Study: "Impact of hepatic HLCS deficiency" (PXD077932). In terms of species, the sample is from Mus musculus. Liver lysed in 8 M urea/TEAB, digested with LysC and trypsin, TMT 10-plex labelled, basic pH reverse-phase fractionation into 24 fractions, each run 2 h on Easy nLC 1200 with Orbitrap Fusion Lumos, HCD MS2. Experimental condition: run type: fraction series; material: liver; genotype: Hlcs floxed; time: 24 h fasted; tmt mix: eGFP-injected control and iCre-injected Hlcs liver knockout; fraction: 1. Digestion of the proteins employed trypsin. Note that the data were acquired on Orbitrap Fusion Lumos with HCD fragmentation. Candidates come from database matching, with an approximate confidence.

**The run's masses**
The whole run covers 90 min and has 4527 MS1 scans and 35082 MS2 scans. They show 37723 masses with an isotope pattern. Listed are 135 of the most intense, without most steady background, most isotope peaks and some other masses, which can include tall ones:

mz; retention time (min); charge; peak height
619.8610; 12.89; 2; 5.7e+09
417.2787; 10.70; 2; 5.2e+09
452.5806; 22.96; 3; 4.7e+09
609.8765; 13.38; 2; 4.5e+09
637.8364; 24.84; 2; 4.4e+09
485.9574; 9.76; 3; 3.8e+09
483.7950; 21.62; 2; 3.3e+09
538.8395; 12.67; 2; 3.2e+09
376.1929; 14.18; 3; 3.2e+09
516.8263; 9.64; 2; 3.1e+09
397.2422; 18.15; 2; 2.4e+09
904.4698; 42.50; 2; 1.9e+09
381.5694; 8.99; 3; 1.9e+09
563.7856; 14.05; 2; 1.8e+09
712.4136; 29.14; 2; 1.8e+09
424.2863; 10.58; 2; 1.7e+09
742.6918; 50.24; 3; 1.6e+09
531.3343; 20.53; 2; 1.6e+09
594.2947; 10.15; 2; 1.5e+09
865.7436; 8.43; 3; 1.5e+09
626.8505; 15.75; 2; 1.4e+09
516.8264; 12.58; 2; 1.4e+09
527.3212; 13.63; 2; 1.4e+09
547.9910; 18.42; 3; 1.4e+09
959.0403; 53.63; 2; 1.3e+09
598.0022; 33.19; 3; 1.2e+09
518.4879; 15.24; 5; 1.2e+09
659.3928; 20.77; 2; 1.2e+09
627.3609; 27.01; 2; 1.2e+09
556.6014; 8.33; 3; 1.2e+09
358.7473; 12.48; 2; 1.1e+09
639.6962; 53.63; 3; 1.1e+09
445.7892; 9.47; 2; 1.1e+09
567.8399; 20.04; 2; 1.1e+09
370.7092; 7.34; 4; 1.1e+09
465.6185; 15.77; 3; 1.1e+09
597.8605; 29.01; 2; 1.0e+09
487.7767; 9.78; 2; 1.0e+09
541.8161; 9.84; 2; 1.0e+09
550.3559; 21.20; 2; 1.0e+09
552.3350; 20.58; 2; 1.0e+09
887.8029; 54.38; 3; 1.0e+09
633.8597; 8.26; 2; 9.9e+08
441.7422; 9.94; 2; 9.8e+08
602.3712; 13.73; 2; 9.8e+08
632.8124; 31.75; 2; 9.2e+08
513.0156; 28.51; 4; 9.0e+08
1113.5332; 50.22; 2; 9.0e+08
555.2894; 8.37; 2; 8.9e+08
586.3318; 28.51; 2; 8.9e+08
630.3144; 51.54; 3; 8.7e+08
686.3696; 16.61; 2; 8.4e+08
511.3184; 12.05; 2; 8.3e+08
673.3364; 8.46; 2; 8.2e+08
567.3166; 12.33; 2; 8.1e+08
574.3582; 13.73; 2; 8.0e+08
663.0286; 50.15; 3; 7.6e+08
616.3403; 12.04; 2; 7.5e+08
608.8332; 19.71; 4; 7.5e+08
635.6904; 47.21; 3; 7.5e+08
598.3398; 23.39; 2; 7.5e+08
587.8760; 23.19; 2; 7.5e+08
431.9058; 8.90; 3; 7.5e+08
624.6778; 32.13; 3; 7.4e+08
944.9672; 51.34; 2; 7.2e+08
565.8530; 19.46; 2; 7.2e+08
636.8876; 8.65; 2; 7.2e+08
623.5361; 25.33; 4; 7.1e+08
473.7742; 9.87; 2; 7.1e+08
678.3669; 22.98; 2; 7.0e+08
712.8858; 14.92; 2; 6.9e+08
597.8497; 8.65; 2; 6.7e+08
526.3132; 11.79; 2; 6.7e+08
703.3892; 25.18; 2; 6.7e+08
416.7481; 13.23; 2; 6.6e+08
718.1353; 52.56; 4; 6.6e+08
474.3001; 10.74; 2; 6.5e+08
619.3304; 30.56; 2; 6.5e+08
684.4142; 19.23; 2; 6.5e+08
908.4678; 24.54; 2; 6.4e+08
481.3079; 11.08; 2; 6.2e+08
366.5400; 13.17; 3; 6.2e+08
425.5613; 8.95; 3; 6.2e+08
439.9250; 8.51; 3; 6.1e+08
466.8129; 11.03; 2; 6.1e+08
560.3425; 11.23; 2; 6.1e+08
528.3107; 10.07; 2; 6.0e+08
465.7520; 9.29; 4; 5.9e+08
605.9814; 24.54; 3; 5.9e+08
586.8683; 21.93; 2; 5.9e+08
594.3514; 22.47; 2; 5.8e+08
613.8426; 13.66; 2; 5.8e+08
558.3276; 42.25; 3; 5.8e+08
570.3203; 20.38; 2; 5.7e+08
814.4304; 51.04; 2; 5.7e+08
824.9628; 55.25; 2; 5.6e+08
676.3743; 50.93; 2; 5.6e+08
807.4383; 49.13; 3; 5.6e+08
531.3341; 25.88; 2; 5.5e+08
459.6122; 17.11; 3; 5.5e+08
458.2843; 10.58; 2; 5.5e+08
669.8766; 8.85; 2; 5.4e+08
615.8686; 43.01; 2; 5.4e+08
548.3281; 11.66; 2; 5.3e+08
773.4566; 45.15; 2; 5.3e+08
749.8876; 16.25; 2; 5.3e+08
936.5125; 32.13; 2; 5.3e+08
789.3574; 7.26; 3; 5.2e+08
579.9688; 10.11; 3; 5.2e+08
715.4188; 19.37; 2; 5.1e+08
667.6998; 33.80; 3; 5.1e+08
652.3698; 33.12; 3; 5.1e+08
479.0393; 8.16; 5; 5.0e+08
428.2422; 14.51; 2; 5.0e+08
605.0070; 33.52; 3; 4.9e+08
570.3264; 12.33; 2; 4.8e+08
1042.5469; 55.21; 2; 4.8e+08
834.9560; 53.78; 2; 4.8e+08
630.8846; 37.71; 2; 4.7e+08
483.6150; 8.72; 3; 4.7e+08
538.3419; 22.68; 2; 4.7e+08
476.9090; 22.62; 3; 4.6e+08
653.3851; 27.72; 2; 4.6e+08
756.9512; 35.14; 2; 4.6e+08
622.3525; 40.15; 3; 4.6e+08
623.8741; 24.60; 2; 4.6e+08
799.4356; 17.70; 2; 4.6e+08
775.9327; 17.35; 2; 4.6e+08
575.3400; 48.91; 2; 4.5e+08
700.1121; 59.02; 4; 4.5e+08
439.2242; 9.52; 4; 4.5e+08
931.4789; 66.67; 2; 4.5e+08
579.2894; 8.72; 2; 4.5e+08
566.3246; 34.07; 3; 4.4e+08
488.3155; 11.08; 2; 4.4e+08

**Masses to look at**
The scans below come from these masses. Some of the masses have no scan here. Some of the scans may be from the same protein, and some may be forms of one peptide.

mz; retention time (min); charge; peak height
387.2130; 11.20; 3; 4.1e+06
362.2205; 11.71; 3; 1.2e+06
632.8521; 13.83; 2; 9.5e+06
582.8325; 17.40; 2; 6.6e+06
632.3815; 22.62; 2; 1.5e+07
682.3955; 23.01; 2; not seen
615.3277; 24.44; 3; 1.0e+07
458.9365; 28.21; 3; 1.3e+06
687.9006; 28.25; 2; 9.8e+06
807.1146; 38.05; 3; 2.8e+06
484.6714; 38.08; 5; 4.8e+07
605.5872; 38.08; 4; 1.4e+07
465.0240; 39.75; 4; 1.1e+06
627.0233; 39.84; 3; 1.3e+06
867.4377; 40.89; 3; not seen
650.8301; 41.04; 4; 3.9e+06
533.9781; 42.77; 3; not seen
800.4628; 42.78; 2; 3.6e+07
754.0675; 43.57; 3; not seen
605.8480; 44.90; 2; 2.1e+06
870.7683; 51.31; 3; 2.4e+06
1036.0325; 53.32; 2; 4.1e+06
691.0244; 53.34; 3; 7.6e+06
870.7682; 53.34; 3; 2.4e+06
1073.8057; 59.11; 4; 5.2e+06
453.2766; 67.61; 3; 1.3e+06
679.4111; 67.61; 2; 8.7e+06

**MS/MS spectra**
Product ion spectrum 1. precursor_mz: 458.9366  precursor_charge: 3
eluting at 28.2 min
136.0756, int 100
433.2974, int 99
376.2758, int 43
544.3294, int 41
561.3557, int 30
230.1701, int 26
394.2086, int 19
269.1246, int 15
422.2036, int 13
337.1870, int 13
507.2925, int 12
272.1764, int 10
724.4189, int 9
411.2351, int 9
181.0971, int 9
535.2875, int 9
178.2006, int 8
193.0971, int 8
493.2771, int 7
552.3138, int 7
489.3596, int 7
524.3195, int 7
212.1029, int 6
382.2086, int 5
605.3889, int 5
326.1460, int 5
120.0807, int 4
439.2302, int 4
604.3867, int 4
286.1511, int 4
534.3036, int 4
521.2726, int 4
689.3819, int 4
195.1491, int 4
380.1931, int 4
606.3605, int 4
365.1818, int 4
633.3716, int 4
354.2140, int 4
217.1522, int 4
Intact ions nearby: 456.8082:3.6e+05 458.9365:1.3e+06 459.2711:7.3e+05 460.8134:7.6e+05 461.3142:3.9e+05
Annotation: {"y_1": 376.28, "y_2": 433.30, "y_2^2": 217.15, "y_3": 561.36, "y_4": 724.42, "b_3": 269.12, "b_4": 326.15, "b_5": 439.23, "b_6": 552.31, "y_3-17": 544.33, "b_5-17": 422.20, "b_6-18": 534.30, "b_6-17": 535.29, "b_7-18": 633.37, "a_5": 411.24, "a_6": 524.32, "int(PN)": 212.10, "int(PNGL)": 382.21, "imm(Y)": 136.08, "whole tag": 230.17}
Candidates: {"GPNGLLVYQGK(tmt)": "firm"}
Source protein: NADH-cytochrome b5 reductase 3 (Cyb5r3, Q9DCN2)

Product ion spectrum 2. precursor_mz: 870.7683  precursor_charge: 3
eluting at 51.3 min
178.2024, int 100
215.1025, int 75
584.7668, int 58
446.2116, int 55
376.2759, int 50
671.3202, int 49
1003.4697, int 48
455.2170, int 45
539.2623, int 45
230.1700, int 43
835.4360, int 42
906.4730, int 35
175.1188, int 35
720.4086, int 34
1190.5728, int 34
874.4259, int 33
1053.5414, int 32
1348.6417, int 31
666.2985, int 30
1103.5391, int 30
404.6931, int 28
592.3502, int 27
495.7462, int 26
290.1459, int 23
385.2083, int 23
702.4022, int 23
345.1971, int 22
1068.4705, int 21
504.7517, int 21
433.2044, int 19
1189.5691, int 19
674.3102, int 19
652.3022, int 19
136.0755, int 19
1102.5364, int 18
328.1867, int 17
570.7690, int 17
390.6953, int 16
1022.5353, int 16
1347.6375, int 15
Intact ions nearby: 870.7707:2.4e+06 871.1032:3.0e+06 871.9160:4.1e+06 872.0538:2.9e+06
Annotation: {"y_1": 376.28, "y_3": 592.35, "y_4": 720.41, "y_5": 835.44, "y_6": 906.47, "y_7": 1053.54, "b_1": 345.20, "b_4": 671.32, "b_5^2": 404.69, "b_6^2": 455.22, "b_7^2": 504.75, "b_8^2": 584.77, "b_9^2": 666.30, "y_4-18": 702.40, "b_3-17": 539.26, "b_6-18^2": 446.21, "b_7-18^2": 495.75, "imm(Y)": 136.08, "whole tag": 230.17}
Candidates: {"(tmt)-DPNDHTVC(cam)YLLFAN(deam)QSEK(tmt)": "firm"}
Source protein: NADH-cytochrome b5 reductase 3 (Cyb5r3, Q9DCN2)

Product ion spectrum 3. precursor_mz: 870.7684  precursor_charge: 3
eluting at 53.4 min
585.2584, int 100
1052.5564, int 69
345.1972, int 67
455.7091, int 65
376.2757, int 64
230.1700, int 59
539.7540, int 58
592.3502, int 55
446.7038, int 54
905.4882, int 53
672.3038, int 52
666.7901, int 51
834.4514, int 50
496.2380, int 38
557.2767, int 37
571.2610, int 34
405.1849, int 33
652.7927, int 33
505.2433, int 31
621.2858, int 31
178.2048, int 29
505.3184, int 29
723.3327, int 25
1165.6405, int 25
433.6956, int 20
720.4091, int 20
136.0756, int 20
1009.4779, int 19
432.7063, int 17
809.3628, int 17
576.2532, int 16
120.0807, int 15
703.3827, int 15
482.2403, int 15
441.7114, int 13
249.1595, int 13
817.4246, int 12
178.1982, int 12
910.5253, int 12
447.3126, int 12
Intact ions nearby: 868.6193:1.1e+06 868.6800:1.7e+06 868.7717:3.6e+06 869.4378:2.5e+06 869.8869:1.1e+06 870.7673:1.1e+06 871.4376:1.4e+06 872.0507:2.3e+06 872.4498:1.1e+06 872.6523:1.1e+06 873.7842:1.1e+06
Same precursor as scan 2, but 2 min later. A modification may sit on another residue here, which would move the fragments between the two sites. The peaks in common include scan 2's b_1, y_1, y_3 and y_4.
Annotation: {"y_1": 376.28, "y_2": 505.32, "y_3": 592.35, "y_4": 720.41, "y_5": 834.45, "y_6": 905.49, "y_7": 1052.56, "y_8": 1165.64, "b_1": 345.20, "b_3": 557.28, "b_4": 672.30, "b_5": 809.36, "b_5^2": 405.18, "b_6^2": 455.71, "b_7": 1009.48, "b_7^2": 505.24, "b_8^2": 585.26, "b_9^2": 666.79, "b_10^2": 723.33, "y_4-17": 703.38, "y_5-17": 817.42, "b_6-18^2": 446.70, "b_7-18^2": 496.24, "b_8-18^2": 576.25, "imm(F)": 120.08, "imm(Y)": 136.08, "whole tag": 230.17}
Candidates: {"(tmt)-DPN(deam)DHTVC(cam)YLLFANQSEK(tmt)": "firm"}
Source protein: NADH-cytochrome b5 reductase 3 (Cyb5r3, Q9DCN2)

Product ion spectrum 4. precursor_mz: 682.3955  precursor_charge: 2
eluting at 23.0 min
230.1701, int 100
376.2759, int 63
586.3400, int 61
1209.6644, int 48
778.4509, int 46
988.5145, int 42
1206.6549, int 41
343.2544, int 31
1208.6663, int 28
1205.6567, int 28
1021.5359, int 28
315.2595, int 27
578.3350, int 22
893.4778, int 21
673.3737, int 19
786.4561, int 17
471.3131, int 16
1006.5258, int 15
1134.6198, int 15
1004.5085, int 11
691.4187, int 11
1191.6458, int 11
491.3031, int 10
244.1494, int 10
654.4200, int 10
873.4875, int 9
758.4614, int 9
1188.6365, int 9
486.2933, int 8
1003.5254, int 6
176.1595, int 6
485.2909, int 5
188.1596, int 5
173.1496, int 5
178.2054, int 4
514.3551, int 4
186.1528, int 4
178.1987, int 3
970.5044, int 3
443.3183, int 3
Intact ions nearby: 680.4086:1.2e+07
Annotation: {"y_1": 376.28, "y_2": 491.30, "y_3": 578.34, "y_4": 691.42, "y_5": 778.45, "y_6": 893.48, "y_7": 1021.54, "b_1": 343.25, "b_2": 471.31, "b_3": 586.34, "b_4": 673.37, "b_5": 786.46, "b_6": 873.49, "b_7": 988.51, "y_7-18": 1003.53, "y_7-17": 1004.51, "b_7-18": 970.50, "a_1": 315.26, "a_2": 443.32, "a_5": 758.46, "whole tag": 230.17}
Candidates: {"(tmt)-IQDSLSDK(tmt)": "good"}

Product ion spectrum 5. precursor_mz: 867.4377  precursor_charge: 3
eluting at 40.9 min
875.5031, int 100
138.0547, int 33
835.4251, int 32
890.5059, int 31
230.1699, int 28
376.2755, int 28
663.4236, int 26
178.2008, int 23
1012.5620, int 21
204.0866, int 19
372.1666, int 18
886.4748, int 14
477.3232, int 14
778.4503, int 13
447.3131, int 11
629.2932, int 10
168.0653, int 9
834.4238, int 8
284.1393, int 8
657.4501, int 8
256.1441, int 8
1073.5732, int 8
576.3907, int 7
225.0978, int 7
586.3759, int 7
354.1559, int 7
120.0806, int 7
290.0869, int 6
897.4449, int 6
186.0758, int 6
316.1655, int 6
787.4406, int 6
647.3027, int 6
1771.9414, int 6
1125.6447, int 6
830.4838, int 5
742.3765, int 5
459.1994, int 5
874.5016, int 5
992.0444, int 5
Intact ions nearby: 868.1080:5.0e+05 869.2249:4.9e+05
Annotation: {"y_1": 376.28, "y_2": 477.32, "y_3": 576.39, "y_4": 663.42, "y_5": 778.45, "y_6": 875.50, "y_7": 1012.56, "y_8": 1125.64, "y_14": 1771.94, "y_14^2": 886.47, "b_3": 372.17, "b_4": 459.20, "b_3-18": 354.16, "int(HS)": 225.10, "int(PW-28)": 256.14, "int(PW)": 284.14, "int(PAF)": 316.17, "int(PAFTET)": 647.30, "imm(F)": 120.08, "whole tag": 230.17}
Candidates: {"YAHSSPWPAFTETIHPDSVTK(tmt)": "firm"}
Source protein: Methionine-R-sulfoxide reductase B1 (Msrb1, Q9JLC3)

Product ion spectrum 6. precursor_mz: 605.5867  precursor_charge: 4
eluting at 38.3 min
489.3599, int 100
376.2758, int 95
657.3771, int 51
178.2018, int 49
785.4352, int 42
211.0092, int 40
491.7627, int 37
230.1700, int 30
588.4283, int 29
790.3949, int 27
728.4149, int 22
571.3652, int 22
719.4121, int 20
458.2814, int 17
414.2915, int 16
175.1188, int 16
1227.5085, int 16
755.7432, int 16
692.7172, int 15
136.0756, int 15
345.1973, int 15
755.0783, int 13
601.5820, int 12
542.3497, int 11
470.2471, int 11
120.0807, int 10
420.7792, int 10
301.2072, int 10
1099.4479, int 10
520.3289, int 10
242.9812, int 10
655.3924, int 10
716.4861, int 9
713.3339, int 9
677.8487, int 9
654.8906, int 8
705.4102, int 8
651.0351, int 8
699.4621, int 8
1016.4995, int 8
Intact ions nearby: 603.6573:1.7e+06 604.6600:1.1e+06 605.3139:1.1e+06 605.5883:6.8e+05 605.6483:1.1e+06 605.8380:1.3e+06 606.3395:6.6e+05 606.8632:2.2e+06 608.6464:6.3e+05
Annotation: {"y_1": 175.12, "y_4": 470.25, "y_6": 713.33, "y_8^2": 491.76, "y_13^2": 790.39, "b_1": 345.20, "b_2": 458.28, "b_3": 571.37, "b_5^2": 420.78, "b_9^2": 654.89, "b_10^2": 719.41, "whole tag": 230.17, "b_9^2 iso1": 655.39}
Candidates: {"(tmt)-DILLRPELEELRNEHSAR": "firm"}
Source protein: NADH-cytochrome b5 reductase 3 (Cyb5r3, Q9DCN2)

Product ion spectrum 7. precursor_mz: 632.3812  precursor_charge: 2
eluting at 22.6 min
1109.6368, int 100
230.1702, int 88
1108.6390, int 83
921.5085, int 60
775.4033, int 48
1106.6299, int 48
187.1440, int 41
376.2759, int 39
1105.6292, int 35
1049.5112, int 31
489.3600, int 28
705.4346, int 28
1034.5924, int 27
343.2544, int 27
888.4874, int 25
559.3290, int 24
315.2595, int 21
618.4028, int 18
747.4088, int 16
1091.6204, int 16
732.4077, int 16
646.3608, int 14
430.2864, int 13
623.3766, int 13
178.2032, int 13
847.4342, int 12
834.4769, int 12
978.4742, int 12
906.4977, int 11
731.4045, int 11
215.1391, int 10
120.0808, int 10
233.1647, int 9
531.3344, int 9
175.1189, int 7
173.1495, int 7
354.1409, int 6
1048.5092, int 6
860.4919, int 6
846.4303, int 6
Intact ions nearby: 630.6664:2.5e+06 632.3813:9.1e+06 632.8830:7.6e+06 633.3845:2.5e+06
Annotation: {"y_1": 376.28, "y_2": 489.36, "y_3": 618.40, "y_4": 705.43, "y_5": 834.48, "y_6": 921.51, "b_1": 343.25, "b_2": 430.29, "b_3": 559.33, "b_4": 646.36, "b_5": 775.40, "b_6": 888.49, "a_1": 315.26, "a_3": 531.33, "a_5": 747.41, "a_6": 860.49, "precursor-18^2": 623.38, "whole tag": 230.17}
Candidates: {"(tmt)-LSESELK(tmt)": "firm"}
Source protein: Tropomodulin-3 (Tmod3, Q9JHJ0)

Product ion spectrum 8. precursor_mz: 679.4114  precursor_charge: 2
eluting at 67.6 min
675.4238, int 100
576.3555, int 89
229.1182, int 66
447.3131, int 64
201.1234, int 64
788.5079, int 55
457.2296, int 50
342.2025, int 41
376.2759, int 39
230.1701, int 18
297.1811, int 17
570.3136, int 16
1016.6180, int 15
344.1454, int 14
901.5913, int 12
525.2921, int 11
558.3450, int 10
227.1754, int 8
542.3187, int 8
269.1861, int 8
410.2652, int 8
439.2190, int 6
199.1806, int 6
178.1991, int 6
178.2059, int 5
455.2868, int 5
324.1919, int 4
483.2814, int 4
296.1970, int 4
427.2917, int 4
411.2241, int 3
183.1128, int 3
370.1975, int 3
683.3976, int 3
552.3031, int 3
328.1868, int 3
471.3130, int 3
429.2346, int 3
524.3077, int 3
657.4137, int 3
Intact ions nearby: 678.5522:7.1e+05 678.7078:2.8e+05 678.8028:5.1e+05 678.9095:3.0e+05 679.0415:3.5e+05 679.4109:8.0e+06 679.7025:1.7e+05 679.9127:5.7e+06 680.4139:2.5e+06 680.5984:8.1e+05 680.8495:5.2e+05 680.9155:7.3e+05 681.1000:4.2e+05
Annotation: {"y_1": 376.28, "y_2": 447.31, "y_3": 576.36, "y_4": 675.42, "y_5": 788.51, "y_6": 901.59, "y_7": 1016.62, "b_2": 229.12, "b_3": 342.20, "b_4": 457.23, "b_5": 570.31, "b_6": 683.40, "y_3-18": 558.35, "y_4-18": 657.41, "b_3-18": 324.19, "b_4-18": 439.22, "b_5-18": 552.30, "a_2": 201.12, "a_4": 429.23, "a_5": 542.32, "int(LL-28)": 199.18, "int(LL)": 227.18, "int(LLDL)": 455.29, "whole tag": 230.17}
Candidates: {"DLLDLLVEAK(tmt)": "firm"}
Source protein: ATP-dependent RNA helicase DDX3X (Ddx3x, Q62167) (or a close relative)

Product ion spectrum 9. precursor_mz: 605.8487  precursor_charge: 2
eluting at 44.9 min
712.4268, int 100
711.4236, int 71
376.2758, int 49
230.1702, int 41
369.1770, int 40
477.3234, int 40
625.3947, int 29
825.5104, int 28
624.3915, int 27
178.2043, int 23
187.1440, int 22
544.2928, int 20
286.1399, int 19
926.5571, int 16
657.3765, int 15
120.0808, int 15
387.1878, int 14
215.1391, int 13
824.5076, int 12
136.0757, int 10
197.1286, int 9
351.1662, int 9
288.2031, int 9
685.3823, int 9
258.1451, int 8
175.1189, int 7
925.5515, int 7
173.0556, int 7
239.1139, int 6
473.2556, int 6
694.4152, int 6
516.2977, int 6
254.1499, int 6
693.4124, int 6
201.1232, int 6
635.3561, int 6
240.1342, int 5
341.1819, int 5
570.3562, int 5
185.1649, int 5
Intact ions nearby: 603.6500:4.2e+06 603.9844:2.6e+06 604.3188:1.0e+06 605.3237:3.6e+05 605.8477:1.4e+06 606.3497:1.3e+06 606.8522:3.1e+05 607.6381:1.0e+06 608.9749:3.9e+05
Annotation: {"y_1": 376.28, "y_2": 477.32, "y_3": 624.39, "y_4": 711.42, "y_5": 824.51, "y_6": 925.55, "b_2": 173.06, "b_3": 286.14, "b_4": 387.19, "y_4-18": 693.41, "b_4-18": 369.18, "a_3": 258.15, "int(LT-28)": 187.14, "int(LT-18)": 197.13, "int(IS)": 201.12, "int(LT)": 215.14, "imm(F)": 120.08, "whole tag": 230.17}
Candidates: {"DGLTISFTK(tmt)": "firm"}
Source protein: Ubiquitin carboxyl-terminal hydrolase 9X (Usp9x, P70398)

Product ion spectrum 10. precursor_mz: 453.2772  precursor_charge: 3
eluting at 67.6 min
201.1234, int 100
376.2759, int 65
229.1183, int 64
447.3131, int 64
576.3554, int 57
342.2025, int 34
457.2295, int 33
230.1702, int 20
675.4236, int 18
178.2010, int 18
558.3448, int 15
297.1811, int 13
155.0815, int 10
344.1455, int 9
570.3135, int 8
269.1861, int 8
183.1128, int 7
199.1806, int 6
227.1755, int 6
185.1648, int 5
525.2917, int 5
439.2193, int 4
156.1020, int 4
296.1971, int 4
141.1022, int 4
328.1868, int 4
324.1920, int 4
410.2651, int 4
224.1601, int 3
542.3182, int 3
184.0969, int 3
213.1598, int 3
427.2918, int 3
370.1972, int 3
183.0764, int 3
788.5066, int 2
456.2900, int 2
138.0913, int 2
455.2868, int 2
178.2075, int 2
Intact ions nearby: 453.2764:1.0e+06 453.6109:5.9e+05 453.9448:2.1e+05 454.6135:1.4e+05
Same neutral mass as scan 8, in a different charge state and at about the same time. The peaks in common include scan 8's b_3, b_4, b_5, y_1, y_2, y_3, y_4 and y_5.
Annotation: {"y_1": 376.28, "y_2": 447.31, "y_2^2": 224.16, "y_3": 576.36, "y_4": 675.42, "y_5": 788.51, "b_2": 229.12, "b_3": 342.20, "b_4": 457.23, "b_5": 570.31, "y_3-18": 558.34, "b_3-18": 324.19, "b_4-18": 439.22, "a_2": 201.12, "a_5": 542.32, "int(LV-28)": 185.16, "int(LL-28)": 199.18, "int(LV)": 213.16, "int(LL)": 227.18, "int(LLDL)": 455.29, "whole tag": 230.17}
Candidates: {"DLLDLLVEAK(tmt)": "firm"}
Source protein: ATP-dependent RNA helicase DDX3X (Ddx3x, Q62167) (or a close relative)

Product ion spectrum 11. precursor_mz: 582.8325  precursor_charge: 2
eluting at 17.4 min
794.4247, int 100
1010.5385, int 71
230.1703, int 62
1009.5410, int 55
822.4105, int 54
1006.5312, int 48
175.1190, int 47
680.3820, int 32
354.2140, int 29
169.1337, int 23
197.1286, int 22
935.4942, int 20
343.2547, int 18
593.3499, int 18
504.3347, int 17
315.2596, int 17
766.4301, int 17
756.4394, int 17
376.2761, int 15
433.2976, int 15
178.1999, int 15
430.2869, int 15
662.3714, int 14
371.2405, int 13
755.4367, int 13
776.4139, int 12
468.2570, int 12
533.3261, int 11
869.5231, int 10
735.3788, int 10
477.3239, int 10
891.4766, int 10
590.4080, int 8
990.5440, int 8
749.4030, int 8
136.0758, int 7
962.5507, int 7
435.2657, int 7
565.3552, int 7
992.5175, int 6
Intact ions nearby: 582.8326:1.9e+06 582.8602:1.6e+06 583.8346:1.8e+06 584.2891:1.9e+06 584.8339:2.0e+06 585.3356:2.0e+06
Annotation: {"y_1": 175.12, "y_3": 371.24, "y_6": 735.38, "y_7": 822.41, "b_1": 343.25, "b_2": 430.29, "b_3": 593.35, "b_4": 680.38, "b_5": 794.42, "b_6": 891.48, "b_7": 990.54, "y_3-17": 354.21, "y_4-17": 468.26, "b_4-18": 662.37, "b_5-18": 776.41, "a_1": 315.26, "a_3": 565.36, "a_5": 766.43, "a_7": 962.55, "int(PV-28)": 169.13, "int(PV)": 197.13, "imm(Y)": 136.08, "whole tag": 230.17}
Candidates: {"(tmt)-ISYSNPVR": "firm"}
Source protein: Ubiquitin-like modifier-activating enzyme ATG7 (Atg7, Q9D906)

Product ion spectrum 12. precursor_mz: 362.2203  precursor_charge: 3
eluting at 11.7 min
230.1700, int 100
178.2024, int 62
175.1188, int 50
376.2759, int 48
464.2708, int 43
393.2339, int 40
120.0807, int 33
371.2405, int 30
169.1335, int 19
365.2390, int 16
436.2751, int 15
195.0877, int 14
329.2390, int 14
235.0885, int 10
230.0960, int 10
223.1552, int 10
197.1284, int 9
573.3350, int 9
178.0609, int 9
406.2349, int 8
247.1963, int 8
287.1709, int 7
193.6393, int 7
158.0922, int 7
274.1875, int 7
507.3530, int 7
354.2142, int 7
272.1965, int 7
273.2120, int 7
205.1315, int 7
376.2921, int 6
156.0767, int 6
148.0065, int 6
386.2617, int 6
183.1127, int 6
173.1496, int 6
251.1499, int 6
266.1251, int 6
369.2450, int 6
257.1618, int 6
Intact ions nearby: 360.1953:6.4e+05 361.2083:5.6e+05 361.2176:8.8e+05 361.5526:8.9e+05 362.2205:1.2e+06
Annotation: {"y_1": 175.12, "y_2": 274.19, "y_3": 371.24, "b_1": 393.23, "b_2": 464.27, "b_5^2": 406.23, "y_1-17": 158.09, "y_2-17": 257.16, "y_3-17": 354.21, "a_1": 365.24, "a_2": 436.28, "a_3": 573.34, "whole tag": 230.17}
Candidates: {"(tmt)-YAHIPVR": "fair"}
Source protein: Beta-1,4 N-acetylgalactosaminyltransferase 1 (B4galnt1, Q09200), if the peptide is right

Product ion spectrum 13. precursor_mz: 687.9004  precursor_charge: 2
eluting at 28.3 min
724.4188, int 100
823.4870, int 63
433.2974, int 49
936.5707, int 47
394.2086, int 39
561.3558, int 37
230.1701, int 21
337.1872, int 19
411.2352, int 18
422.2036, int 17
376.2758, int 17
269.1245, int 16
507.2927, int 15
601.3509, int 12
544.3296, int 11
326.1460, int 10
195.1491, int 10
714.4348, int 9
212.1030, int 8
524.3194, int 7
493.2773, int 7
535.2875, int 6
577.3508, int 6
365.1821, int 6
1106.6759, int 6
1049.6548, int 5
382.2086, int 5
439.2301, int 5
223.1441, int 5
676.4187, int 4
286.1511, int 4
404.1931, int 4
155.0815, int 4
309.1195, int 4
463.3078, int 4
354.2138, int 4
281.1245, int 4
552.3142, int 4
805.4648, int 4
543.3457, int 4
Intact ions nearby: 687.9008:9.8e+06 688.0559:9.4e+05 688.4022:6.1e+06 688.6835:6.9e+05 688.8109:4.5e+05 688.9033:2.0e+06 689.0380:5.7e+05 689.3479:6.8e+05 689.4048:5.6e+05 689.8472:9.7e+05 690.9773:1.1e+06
Same neutral mass as scan 1, in a different charge state and at about the same time. Recurring here: scan 1's b_3, b_4, b_5, b_6, y_1, y_2, y_3 and y_4.
Annotation: {"y_1": 376.28, "y_2": 433.30, "y_3": 561.36, "y_4": 724.42, "y_5": 823.49, "y_6": 936.57, "y_7": 1049.65, "y_8": 1106.68, "b_2": 155.08, "b_3": 269.12, "b_4": 326.15, "b_5": 439.23, "b_6": 552.31, "y_3-18": 543.35, "y_3-17": 544.33, "b_4-17": 309.12, "b_5-17": 422.20, "b_6-17": 535.29, "a_5": 411.24, "a_6": 524.32, "int(PN)": 212.10, "int(PNGL)": 382.21, "whole tag": 230.17}
Candidates: {"GPNGLLVYQGK(tmt)": "firm"}
Source protein: NADH-cytochrome b5 reductase 3 (Cyb5r3, Q9DCN2)

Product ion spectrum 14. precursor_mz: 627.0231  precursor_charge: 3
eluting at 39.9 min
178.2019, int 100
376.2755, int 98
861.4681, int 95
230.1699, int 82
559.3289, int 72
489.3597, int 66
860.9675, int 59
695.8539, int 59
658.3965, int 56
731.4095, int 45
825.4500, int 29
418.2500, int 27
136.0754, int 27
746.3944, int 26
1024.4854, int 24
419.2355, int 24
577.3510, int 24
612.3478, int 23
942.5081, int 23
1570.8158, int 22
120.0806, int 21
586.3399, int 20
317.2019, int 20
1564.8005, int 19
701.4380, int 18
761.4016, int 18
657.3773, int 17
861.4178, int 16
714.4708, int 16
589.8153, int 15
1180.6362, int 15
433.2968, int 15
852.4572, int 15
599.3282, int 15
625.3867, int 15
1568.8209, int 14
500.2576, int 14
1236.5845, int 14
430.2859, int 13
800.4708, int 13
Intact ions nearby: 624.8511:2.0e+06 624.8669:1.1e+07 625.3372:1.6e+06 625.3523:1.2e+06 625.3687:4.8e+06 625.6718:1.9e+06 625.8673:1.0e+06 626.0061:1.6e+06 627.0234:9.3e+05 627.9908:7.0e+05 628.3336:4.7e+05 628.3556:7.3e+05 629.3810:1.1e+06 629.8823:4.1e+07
Annotation: {"y_1": 376.28, "y_2": 489.36, "y_4": 701.44, "y_8": 1180.64, "y_11^2": 731.41, "b_1": 317.20, "b_2": 418.25, "b_4": 586.34, "b_6": 800.47, "whole tag": 230.17}
Candidates: {"(tmt)-STPAITLENPDIK(tmt) plus a sodium ion in place of a proton (+21.982 Da), site not determined": "good"}
Source protein: NADH-cytochrome b5 reductase 3 (Cyb5r3, Q9DCN2)

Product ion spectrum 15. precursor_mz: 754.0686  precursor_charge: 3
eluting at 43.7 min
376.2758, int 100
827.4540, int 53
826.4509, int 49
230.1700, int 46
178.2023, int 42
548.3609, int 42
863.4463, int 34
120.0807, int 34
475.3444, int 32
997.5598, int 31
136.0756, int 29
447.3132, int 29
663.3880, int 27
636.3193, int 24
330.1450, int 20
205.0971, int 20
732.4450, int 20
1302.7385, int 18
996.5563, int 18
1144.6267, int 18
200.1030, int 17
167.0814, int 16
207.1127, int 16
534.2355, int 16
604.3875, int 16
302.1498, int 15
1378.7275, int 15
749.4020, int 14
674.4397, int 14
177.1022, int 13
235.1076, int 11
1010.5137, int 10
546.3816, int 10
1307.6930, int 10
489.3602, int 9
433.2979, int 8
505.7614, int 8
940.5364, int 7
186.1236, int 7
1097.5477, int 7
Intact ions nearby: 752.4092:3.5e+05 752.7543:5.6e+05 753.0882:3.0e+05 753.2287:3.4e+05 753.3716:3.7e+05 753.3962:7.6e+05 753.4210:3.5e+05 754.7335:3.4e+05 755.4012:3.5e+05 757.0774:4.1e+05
Annotation: {"y_1": 376.28, "y_2": 475.34, "y_3": 604.39, "y_4": 732.45, "b_3": 636.32, "b_4": 749.40, "b_5": 863.45, "b_6": 1010.51, "b_7": 1097.55, "imm(F)": 120.08, "imm(Y)": 136.08, "whole tag": 230.17}
Candidates: {"(tmt)-EYNLNFSGSSTVQEVK(tmt)": "firm"}
Source protein: FAS-associated factor 1 (Faf1, P54731)

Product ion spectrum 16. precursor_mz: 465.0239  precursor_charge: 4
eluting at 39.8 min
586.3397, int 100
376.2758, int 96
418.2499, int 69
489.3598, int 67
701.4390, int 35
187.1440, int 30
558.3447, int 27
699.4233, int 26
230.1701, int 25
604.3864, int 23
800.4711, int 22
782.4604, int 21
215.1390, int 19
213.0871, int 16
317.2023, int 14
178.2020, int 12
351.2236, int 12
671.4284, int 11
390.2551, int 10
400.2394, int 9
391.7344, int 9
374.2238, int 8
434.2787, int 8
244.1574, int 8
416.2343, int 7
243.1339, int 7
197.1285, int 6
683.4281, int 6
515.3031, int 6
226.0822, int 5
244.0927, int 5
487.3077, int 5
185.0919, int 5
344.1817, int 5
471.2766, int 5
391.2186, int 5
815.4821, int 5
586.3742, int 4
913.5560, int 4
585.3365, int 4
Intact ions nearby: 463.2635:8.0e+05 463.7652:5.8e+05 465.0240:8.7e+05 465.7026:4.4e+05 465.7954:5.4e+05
Relative to scan 14, the neutral mass is about 21.98 Da lighter. Shared peaks include that scan's b_1, b_2, b_4, b_6, y_1, y_2 and y_4.
Annotation: {"y_1": 376.28, "y_2": 489.36, "y_3": 604.39, "y_4": 701.44, "y_4^2": 351.22, "y_5": 815.48, "b_1": 317.20, "b_2": 418.25, "b_3": 515.30, "b_4": 586.34, "b_5": 699.42, "b_6": 800.47, "b_7": 913.56, "y_3-18": 586.37, "y_4-18": 683.43, "b_2-18": 400.24, "b_6-18": 782.46, "a_2": 390.26, "a_3": 487.31, "a_4": 558.34, "a_5": 671.43, "int(PD-28)": 185.09, "int(IT-28)": 187.14, "int(IT-18)": 197.13, "int(PD)": 213.09, "int(IT)": 215.14, "int(EN-18)": 226.08, "int(LE)": 243.13, "int(EN)": 244.09, "int(TLE)": 344.18, "whole tag": 230.17}
Candidates: {"(tmt)-STPAITLENPDIK(tmt)": "firm"}
Source protein: NADH-cytochrome b5 reductase 3 (Cyb5r3, Q9DCN2)

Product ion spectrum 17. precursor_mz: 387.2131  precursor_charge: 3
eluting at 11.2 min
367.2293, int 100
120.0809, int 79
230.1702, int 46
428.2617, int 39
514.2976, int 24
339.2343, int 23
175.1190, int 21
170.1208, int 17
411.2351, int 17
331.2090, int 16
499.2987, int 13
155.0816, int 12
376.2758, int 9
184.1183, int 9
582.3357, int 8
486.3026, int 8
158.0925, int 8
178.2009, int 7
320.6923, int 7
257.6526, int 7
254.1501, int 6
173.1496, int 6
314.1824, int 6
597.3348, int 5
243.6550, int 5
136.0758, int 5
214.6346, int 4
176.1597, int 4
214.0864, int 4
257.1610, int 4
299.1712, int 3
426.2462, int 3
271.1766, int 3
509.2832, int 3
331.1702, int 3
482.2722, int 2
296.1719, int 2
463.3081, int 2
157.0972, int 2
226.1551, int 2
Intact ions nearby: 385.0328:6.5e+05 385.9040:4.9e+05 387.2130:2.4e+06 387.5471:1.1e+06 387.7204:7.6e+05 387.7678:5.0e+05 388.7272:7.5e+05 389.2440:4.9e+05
Annotation: {"y_1": 175.12, "y_3": 331.21, "y_4": 428.26, "y_4^2": 214.63, "y_5": 499.30, "b_1": 367.23, "b_1^2": 184.12, "b_2": 514.30, "b_2^2": 257.65, "b_3^2": 331.17, "y_1-17": 158.09, "y_2-17": 257.16, "y_3-17": 314.18, "y_4-17": 411.24, "y_5-17": 482.27, "y_6-64": 582.34, "b_3-64": 597.33, "a_1": 339.23, "a_2": 486.30, "int(PG)": 155.08, "int(GV)": 157.10, "int(PGV)": 254.15, "imm(F)": 120.08, "whole tag": 230.17}
Candidates: {"(tmt)-HFM(ox)APGVR": "firm"}
Source protein: Acyl-coenzyme A thioesterase 3 (Acot3, Q9QYR7) (or a close relative)

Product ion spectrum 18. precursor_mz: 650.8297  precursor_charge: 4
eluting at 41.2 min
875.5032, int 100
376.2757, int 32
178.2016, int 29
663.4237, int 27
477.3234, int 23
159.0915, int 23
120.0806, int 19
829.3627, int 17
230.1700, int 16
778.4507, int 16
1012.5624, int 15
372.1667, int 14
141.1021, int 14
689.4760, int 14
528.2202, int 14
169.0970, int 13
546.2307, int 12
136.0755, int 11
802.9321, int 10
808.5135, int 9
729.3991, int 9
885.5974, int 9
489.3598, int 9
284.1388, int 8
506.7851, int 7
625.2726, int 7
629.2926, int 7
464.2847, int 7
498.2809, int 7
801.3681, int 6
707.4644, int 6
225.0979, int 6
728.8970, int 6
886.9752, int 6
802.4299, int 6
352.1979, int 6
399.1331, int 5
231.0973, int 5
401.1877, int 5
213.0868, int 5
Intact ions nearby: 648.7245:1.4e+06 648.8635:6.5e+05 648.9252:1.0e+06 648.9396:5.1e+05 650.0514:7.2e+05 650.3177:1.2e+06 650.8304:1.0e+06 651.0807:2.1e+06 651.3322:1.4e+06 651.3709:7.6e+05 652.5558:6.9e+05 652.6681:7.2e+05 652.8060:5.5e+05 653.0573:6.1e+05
The same neutral mass as scan 5, at another charge and at about the same time. Shared peaks include scan 5's b_3, y_1, y_2, y_4, y_5, y_6 and y_7.
Annotation: {"y_1": 376.28, "y_2": 477.32, "y_4": 663.42, "y_5": 778.45, "y_6": 875.50, "y_7": 1012.56, "y_7^2": 506.79, "y_11^2": 728.90, "y_12^2": 802.43, "b_3": 372.17, "b_5": 546.23, "b_7": 829.36, "b_5-18": 528.22, "b_6-18": 625.27, "a_7": 801.37, "int(PA-28)": 141.10, "int(PA)": 169.10, "int(PD)": 213.09, "int(HS)": 225.10, "int(TE)": 231.10, "int(PW)": 284.14, "int(TIH)": 352.20, "imm(F)": 120.08, "imm(Y)": 136.08, "imm(W)": 159.09, "whole tag": 230.17, "y_11^2 iso1": 729.40, "y_12^2 iso1": 802.93}
Candidates: {"YAHSSPWPAFTETIHPDSVTK(tmt)": "firm"}
Source protein: Methionine-R-sulfoxide reductase B1 (Msrb1, Q9JLC3)

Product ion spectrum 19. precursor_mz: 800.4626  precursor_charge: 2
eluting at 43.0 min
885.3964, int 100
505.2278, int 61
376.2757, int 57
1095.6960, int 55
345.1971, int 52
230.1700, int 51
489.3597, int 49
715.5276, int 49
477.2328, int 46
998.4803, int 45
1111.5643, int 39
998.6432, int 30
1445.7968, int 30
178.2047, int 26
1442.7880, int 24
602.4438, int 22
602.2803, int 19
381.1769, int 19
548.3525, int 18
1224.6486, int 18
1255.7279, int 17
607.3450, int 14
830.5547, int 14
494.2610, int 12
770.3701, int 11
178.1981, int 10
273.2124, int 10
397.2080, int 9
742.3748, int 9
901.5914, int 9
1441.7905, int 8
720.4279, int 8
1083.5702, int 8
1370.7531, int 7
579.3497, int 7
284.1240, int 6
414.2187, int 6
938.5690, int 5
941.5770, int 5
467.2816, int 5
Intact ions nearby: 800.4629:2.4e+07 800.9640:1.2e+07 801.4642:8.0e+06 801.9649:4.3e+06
Annotation: {"y_1": 376.28, "y_2": 489.36, "y_3": 602.44, "y_4": 715.53, "y_5": 830.55, "y_6": 901.59, "y_7": 998.64, "y_8": 1095.70, "y_8^2": 548.35, "y_9": 1255.73, "b_1": 345.20, "b_2": 505.23, "b_3": 602.28, "b_5": 770.37, "b_6": 885.40, "b_7": 998.48, "b_8": 1111.56, "b_9": 1224.65, "a_2": 477.23, "a_5": 742.37, "a_8": 1083.57, "int(PAD)": 284.12, "int(PPAD)": 381.18, "int(PADL)": 397.21, "int(PPADL)": 494.26, "int(PPADLI)": 607.35, "whole tag": 230.17}
Candidates: {"(tmt)-DC(cam)PPADLIIK(tmt)": "firm"}
Source protein: Glutathione S-transferase theta-1 (Gstt1, Q64471)

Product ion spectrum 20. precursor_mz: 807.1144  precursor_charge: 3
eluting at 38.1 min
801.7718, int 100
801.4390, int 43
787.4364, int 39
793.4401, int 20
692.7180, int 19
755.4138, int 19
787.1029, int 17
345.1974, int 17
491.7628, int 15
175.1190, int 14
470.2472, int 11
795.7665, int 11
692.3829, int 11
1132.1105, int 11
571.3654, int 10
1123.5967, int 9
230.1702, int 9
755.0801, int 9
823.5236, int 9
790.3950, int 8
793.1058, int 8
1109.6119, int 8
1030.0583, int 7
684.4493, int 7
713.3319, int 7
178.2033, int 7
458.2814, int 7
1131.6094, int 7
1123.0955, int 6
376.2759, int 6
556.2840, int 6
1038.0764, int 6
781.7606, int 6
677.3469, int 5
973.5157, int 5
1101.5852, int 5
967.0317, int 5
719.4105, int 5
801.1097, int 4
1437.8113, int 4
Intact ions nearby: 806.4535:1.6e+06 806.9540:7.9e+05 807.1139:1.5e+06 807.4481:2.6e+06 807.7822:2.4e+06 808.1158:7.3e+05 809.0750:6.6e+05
Same neutral mass as scan 6, in a different charge state and at about the same time. Recurring here: that scan's b_2, b_3, b_10^2, y_1, y_4, y_6, y_8^2 and y_13^2.
Annotation: {"y_1": 175.12, "y_4": 470.25, "y_6": 713.33, "y_8^2": 491.76, "y_9^2": 556.28, "y_11^2": 677.35, "y_13^2": 790.40, "y_17^2": 1038.08, "y_17^3": 692.38, "b_1": 345.20, "b_2": 458.28, "b_3": 571.37, "b_4": 684.45, "b_10": 1437.81, "b_10^2": 719.41, "b_5-17": 823.52, "b_14-17^2": 967.03, "precursor-18^3": 801.11, "precursor-17^3": 801.44, "whole tag": 230.17, "y_17^3 iso1": 692.72, "precursor-17^3 iso1": 801.77}
Candidates: {"(tmt)-DILLRPELEELRNEHSAR": "firm"}
Source protein: NADH-cytochrome b5 reductase 3 (Cyb5r3, Q9DCN2)

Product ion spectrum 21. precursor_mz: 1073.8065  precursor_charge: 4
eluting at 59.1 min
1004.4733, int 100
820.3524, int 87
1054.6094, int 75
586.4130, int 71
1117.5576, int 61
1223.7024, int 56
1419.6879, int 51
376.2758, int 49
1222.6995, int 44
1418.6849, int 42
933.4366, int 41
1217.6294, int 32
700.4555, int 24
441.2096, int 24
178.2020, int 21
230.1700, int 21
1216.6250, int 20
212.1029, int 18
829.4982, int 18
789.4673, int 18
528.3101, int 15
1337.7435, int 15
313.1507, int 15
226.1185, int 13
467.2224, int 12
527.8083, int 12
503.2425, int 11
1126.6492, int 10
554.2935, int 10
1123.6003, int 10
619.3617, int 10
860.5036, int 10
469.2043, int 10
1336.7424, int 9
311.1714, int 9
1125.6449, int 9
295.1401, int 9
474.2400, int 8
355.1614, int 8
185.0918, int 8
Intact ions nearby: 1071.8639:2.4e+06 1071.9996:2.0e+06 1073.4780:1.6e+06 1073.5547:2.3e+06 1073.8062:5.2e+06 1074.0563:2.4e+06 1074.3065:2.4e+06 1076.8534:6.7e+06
Annotation: {"y_1": 376.28, "y_3": 586.41, "y_4": 700.46, "y_5": 829.50, "y_7": 1054.61, "y_7^2": 527.81, "y_8": 1125.64, "y_9": 1222.70, "y_10": 1336.74, "b_2": 474.24, "b_6": 820.35, "b_7": 933.44, "b_8": 1004.47, "b_9": 1117.56, "b_10": 1216.63, "b_12": 1418.68, "int(PS)": 185.09, "int(PN)": 212.10, "int(PQ)": 226.12, "int(PSQ-18)": 295.14, "int(PNV)": 311.17, "int(PSQ)": 313.15, "int(PQE)": 355.16, "int(PSQQ)": 441.21, "int(PQEN)": 469.20, "int(PSQQL)": 554.29, "whole tag": 230.17, "y_7^2 iso1": 528.31, "y_8 iso1": 1126.65, "b_10 iso1": 1217.63, "y_9 iso1": 1223.70, "y_10 iso1": 1337.74, "b_12 iso1": 1419.69}
Candidates: {"(tmt)-DEGSSDLAIVSDPSQQLPSPNVNNFLNPAPQENPLK(tmt) isolated at M+2": "good"}
Source protein: Interferon regulatory factor 3 (Irf3, P70671)

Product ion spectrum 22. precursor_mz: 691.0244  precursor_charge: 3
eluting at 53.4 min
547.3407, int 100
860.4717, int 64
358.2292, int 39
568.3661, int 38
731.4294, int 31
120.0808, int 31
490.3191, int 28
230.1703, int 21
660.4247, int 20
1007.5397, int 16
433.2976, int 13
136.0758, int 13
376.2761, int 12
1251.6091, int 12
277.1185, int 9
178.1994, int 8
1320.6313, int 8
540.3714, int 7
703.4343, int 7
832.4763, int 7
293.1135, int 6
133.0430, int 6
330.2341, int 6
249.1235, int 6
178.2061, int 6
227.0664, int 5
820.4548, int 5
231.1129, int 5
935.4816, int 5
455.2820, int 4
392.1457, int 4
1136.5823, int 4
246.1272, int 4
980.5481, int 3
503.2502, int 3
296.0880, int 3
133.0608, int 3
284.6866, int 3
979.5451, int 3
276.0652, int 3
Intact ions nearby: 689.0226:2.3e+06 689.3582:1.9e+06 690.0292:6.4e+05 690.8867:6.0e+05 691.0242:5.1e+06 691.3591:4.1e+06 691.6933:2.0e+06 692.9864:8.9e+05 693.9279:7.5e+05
Annotation: {"y_1": 376.28, "y_2": 433.30, "y_3": 490.32, "y_4": 547.34, "y_5": 660.42, "y_6": 820.45, "y_7": 935.48, "b_1": 358.23, "b_2": 455.28, "b_3": 568.37, "b_4": 731.43, "b_5": 860.47, "b_6": 1007.54, "b_7": 1136.58, "b_8": 1251.61, "a_1": 330.23, "a_3": 540.37, "a_4": 703.43, "a_5": 832.48, "a_6": 979.55, "int(EF-28)": 249.12, "int(DC(cam))": 276.07, "int(EF)": 277.12, "int(YE)": 293.11, "int(FED)": 392.15, "int(PLYE)": 503.25, "imm(F)": 120.08, "imm(C(cam))": 133.04, "imm(Y)": 136.08, "whole tag": 230.17}
Candidates: {"(tmt)-QPLYEFEDC(cam)LGGGK(tmt)": "firm"}
Source protein: Ubiquitin-like modifier-activating enzyme ATG7 (Atg7, Q9D906)

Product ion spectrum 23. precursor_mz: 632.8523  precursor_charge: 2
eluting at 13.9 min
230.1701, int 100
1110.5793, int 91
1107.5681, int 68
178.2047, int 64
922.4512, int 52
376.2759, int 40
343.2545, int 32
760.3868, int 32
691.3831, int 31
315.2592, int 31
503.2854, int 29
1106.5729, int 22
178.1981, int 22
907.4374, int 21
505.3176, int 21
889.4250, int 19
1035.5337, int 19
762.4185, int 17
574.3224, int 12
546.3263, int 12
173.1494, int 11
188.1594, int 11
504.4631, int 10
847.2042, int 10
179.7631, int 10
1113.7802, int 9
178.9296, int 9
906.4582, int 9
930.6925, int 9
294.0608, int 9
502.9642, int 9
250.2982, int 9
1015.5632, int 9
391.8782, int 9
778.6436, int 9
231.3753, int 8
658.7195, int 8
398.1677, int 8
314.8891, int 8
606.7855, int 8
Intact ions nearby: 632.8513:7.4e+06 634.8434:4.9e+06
Annotation: {"y_1": 376.28, "y_2": 505.32, "y_4": 691.38, "y_5": 762.42, "y_6": 922.45, "b_1": 343.25, "b_2": 503.29, "b_3": 574.32, "b_5": 760.39, "b_6": 889.43, "a_1": 315.26, "a_3": 546.33, "whole tag": 230.17}
Candidates: {"(tmt)-LC(cam)AGEEK(tmt)": "firm"}
Source protein: Phospholipid-transporting ATPase 11C (Atp11c, Q9QZW0)

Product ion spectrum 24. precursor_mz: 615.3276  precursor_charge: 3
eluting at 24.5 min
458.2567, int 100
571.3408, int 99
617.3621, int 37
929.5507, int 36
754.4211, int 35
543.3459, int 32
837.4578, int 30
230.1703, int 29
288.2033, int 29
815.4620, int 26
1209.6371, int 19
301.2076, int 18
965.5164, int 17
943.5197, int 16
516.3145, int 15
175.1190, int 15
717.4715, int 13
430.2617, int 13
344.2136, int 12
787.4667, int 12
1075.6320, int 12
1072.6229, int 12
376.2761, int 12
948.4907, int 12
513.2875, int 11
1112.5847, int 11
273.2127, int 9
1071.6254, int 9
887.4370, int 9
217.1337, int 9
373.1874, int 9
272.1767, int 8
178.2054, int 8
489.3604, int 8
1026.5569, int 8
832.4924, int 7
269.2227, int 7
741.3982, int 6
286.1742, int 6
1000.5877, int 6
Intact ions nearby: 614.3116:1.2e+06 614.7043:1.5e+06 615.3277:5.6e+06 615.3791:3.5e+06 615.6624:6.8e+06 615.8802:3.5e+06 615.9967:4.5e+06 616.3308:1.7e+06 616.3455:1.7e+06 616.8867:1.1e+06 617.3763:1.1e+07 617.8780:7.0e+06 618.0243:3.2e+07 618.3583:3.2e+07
Annotation: {"y_1": 175.12, "y_2": 288.20, "y_4": 516.31, "y_5": 617.36, "y_6": 754.42, "b_1": 344.21, "b_2": 458.26, "b_3": 571.34, "b_5": 815.46, "b_6": 943.52, "y_7-64": 837.46, "y_8-64": 965.52, "y_9-64": 1112.58, "y_10-64": 1209.64, "b_7-64": 1026.56, "a_2": 430.26, "a_3": 543.35, "a_5": 787.47, "int(PFQ)": 373.19, "whole tag": 230.17}
Candidates: {"(tmt)-NNIPFQM(ox)HTVELR": "firm"}
Source protein: Glutathione S-transferase theta-1 (Gstt1, Q64471)

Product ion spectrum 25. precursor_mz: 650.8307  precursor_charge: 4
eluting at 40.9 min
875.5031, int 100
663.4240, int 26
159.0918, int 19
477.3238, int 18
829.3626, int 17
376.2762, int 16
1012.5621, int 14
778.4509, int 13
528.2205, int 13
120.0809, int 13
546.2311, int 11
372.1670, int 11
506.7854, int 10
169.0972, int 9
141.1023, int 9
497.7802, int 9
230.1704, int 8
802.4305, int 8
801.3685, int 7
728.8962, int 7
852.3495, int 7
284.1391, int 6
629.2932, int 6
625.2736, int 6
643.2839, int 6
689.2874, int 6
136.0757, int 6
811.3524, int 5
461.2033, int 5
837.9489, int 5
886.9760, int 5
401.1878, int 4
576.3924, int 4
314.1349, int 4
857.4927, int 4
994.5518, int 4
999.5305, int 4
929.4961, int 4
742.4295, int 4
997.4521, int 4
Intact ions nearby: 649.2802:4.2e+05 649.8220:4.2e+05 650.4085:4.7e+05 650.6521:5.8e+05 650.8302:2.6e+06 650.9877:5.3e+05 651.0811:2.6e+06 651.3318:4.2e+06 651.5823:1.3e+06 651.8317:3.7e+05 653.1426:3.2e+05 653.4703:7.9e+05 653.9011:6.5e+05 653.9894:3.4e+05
Same neutral mass as scan 5, in a different charge state and at about the same time. Shared peaks include scan 5's b_3, y_1, y_2, y_3, y_4, y_5, y_6 and y_7.
Annotation: {"y_1": 376.28, "y_2": 477.32, "y_3": 576.39, "y_4": 663.42, "y_5": 778.45, "y_6": 875.50, "y_7": 1012.56, "y_7^2": 506.79, "y_11^2": 728.90, "y_12^2": 802.43, "y_13^2": 837.95, "b_3": 372.17, "b_5": 546.23, "b_6": 643.28, "b_7": 829.36, "b_9": 997.45, "y_6-18": 857.49, "y_7-18": 994.55, "y_7-18^2": 497.78, "b_5-18": 528.22, "b_6-18": 625.27, "b_7-18": 811.35, "a_7": 801.37, "int(PA-28)": 141.10, "int(PA)": 169.10, "int(PW)": 284.14, "imm(F)": 120.08, "imm(Y)": 136.08, "imm(W)": 159.09, "whole tag": 230.17}
Candidates: {"YAHSSPWPAFTETIHPDSVTK(tmt)": "firm"}
Source protein: Methionine-R-sulfoxide reductase B1 (Msrb1, Q9JLC3)

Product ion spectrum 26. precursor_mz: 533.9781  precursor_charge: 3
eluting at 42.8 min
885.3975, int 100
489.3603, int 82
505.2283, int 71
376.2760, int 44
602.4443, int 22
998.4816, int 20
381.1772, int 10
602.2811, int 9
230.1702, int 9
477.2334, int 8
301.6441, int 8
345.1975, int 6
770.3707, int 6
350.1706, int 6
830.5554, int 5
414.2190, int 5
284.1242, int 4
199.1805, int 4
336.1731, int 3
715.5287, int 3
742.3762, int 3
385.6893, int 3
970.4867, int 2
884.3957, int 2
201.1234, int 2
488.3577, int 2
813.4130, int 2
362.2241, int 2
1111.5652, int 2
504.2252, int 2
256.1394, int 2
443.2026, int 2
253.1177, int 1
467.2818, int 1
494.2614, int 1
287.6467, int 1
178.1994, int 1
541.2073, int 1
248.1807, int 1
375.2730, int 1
The same neutral mass as scan 19, at another charge and at about the same time. Recurring here: scan 19's b_6, b_7, b_8, y_1, y_2, y_3, y_4 and y_5.
Annotation: {"y_1": 376.28, "y_2": 489.36, "y_3": 602.44, "y_4": 715.53, "y_5": 830.56, "b_1": 345.20, "b_2": 505.23, "b_3": 602.28, "b_5": 770.37, "b_6": 885.40, "b_7": 998.48, "b_8": 1111.57, "a_2": 477.23, "a_5": 742.38, "a_7": 970.49, "int(PAD)": 284.12, "int(PPAD)": 381.18, "int(PPADL)": 494.26, "whole tag": 230.17}
Candidates: {"(tmt)-DC(cam)PPADLIIK(tmt)": "firm"}
Source protein: Glutathione S-transferase theta-1 (Gstt1, Q64471)

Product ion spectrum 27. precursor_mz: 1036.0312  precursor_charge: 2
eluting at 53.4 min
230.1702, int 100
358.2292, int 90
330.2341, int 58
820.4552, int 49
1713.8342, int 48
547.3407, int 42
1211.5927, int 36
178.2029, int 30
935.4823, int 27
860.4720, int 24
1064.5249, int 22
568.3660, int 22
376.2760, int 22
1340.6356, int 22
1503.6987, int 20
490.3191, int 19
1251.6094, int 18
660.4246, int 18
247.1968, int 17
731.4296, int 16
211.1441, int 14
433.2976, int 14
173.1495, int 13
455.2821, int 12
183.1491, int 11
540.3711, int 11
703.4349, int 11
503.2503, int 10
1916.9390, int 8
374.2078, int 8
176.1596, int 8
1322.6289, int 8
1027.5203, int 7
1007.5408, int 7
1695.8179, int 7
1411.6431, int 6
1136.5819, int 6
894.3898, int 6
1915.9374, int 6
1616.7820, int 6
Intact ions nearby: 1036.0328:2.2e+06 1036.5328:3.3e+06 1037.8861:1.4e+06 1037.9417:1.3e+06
Same neutral mass as scan 22, in a different charge state and at about the same time. The peaks in common include that scan's b_8, y_1, y_2, y_3, y_4, y_5, y_6 and y_7.
Annotation: {"y_1": 376.28, "y_2": 433.30, "y_3": 490.32, "y_4": 547.34, "y_5": 660.42, "y_6": 820.46, "y_7": 935.48, "y_8": 1064.52, "y_9": 1211.59, "y_10": 1340.64, "y_11": 1503.70, "y_12": 1616.78, "y_13": 1713.83, "b_1": 358.23, "b_2": 455.28, "b_3": 568.37, "b_4": 731.43, "b_5": 860.47, "b_6": 1007.54, "b_7": 1136.58, "b_8": 1251.61, "b_9": 1411.64, "y_10-18": 1322.63, "a_1": 330.23, "a_3": 540.37, "a_4": 703.43, "precursor-17^2": 1027.52, "int(PL-28)": 183.15, "int(PL)": 211.14, "int(PLY)": 374.21, "int(PLYE)": 503.25, "whole tag": 230.17}
Candidates: {"(tmt)-QPLYEFEDC(cam)LGGGK(tmt)": "firm"}
Source protein: Ubiquitin-like modifier-activating enzyme ATG7 (Atg7, Q9D906)

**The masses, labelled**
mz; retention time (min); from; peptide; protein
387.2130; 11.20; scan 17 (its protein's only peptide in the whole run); (tmt)-HFM(ox)APGVR; Acot3 (or a close relative) (rests on one peptide)
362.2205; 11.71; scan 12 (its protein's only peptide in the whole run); (tmt)-YAHIPVR (uncertain); B4galnt1, if the peptide is right (rests on one peptide)
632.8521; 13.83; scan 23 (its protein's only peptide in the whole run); (tmt)-LC(cam)AGEEK(tmt); Atp11c (rests on one peptide)
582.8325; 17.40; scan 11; (tmt)-ISYSNPVR; Atg7
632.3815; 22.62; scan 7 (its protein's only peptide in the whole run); (tmt)-LSESELK(tmt); Tmod3 (rests on one peptide)
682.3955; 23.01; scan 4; (tmt)-IQDSLSDK(tmt); -
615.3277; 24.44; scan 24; (tmt)-NNIPFQM(ox)HTVELR; Gstt1
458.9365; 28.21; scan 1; GPNGLLVYQGK(tmt); Cyb5r3
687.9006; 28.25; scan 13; GPNGLLVYQGK(tmt); Cyb5r3
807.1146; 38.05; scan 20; (tmt)-DILLRPELEELRNEHSAR; Cyb5r3
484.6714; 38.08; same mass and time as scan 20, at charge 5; (tmt)-DILLRPELEELRNEHSAR; Cyb5r3
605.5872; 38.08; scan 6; (tmt)-DILLRPELEELRNEHSAR; Cyb5r3
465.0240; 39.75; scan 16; (tmt)-STPAITLENPDIK(tmt); Cyb5r3
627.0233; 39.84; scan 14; (tmt)-STPAITLENPDIK(tmt) with a sodium ion in place of a proton (+21.982 Da) (unlocalised); Cyb5r3
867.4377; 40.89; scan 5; YAHSSPWPAFTETIHPDSVTK(tmt); Msrb1
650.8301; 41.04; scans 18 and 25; YAHSSPWPAFTETIHPDSVTK(tmt); Msrb1
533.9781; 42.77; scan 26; (tmt)-DC(cam)PPADLIIK(tmt); Gstt1
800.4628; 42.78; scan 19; (tmt)-DC(cam)PPADLIIK(tmt); Gstt1
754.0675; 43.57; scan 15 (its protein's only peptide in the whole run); (tmt)-EYNLNFSGSSTVQEVK(tmt); Faf1 (rests on one peptide)
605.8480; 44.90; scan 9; DGLTISFTK(tmt); Usp9x
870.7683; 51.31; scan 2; (tmt)-DPNDHTVC(cam)YLLFAN(deam)QSEK(tmt); Cyb5r3
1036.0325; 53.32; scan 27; (tmt)-QPLYEFEDC(cam)LGGGK(tmt); Atg7
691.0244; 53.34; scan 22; (tmt)-QPLYEFEDC(cam)LGGGK(tmt); Atg7
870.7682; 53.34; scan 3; (tmt)-DPN(deam)DHTVC(cam)YLLFANQSEK(tmt); Cyb5r3
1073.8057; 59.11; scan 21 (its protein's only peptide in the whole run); (tmt)-DEGSSDLAIVSDPSQQLPSPNVNNFLNPAPQENPLK(tmt) isolated at M+2; Irf3 (rests on one peptide)
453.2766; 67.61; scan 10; DLLDLLVEAK(tmt); Ddx3x (or a close relative)
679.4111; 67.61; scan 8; DLLDLLVEAK(tmt); Ddx3x (or a close relative)

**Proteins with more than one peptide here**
- Scans 1, 2, 3, 6, 13, 14, 16 and 20: 4 peptides of NADH-cytochrome b5 reductase 3 (Cyb5r3, Q9DCN2). These scans cover residues 30-42, 144-154 and 197-232 of its 301 residues.
- Scans 11, 22 and 27: 2 peptides of Ubiquitin-like modifier-activating enzyme ATG7 (Atg7, Q9D906). These scans cover residues 386-407 of its 698 residues.
- Scans 19, 24 and 26: 2 peptides of Glutathione S-transferase theta-1 (Gstt1, Q64471). These scans cover residues 24-36 and 219-228 of its 240 residues.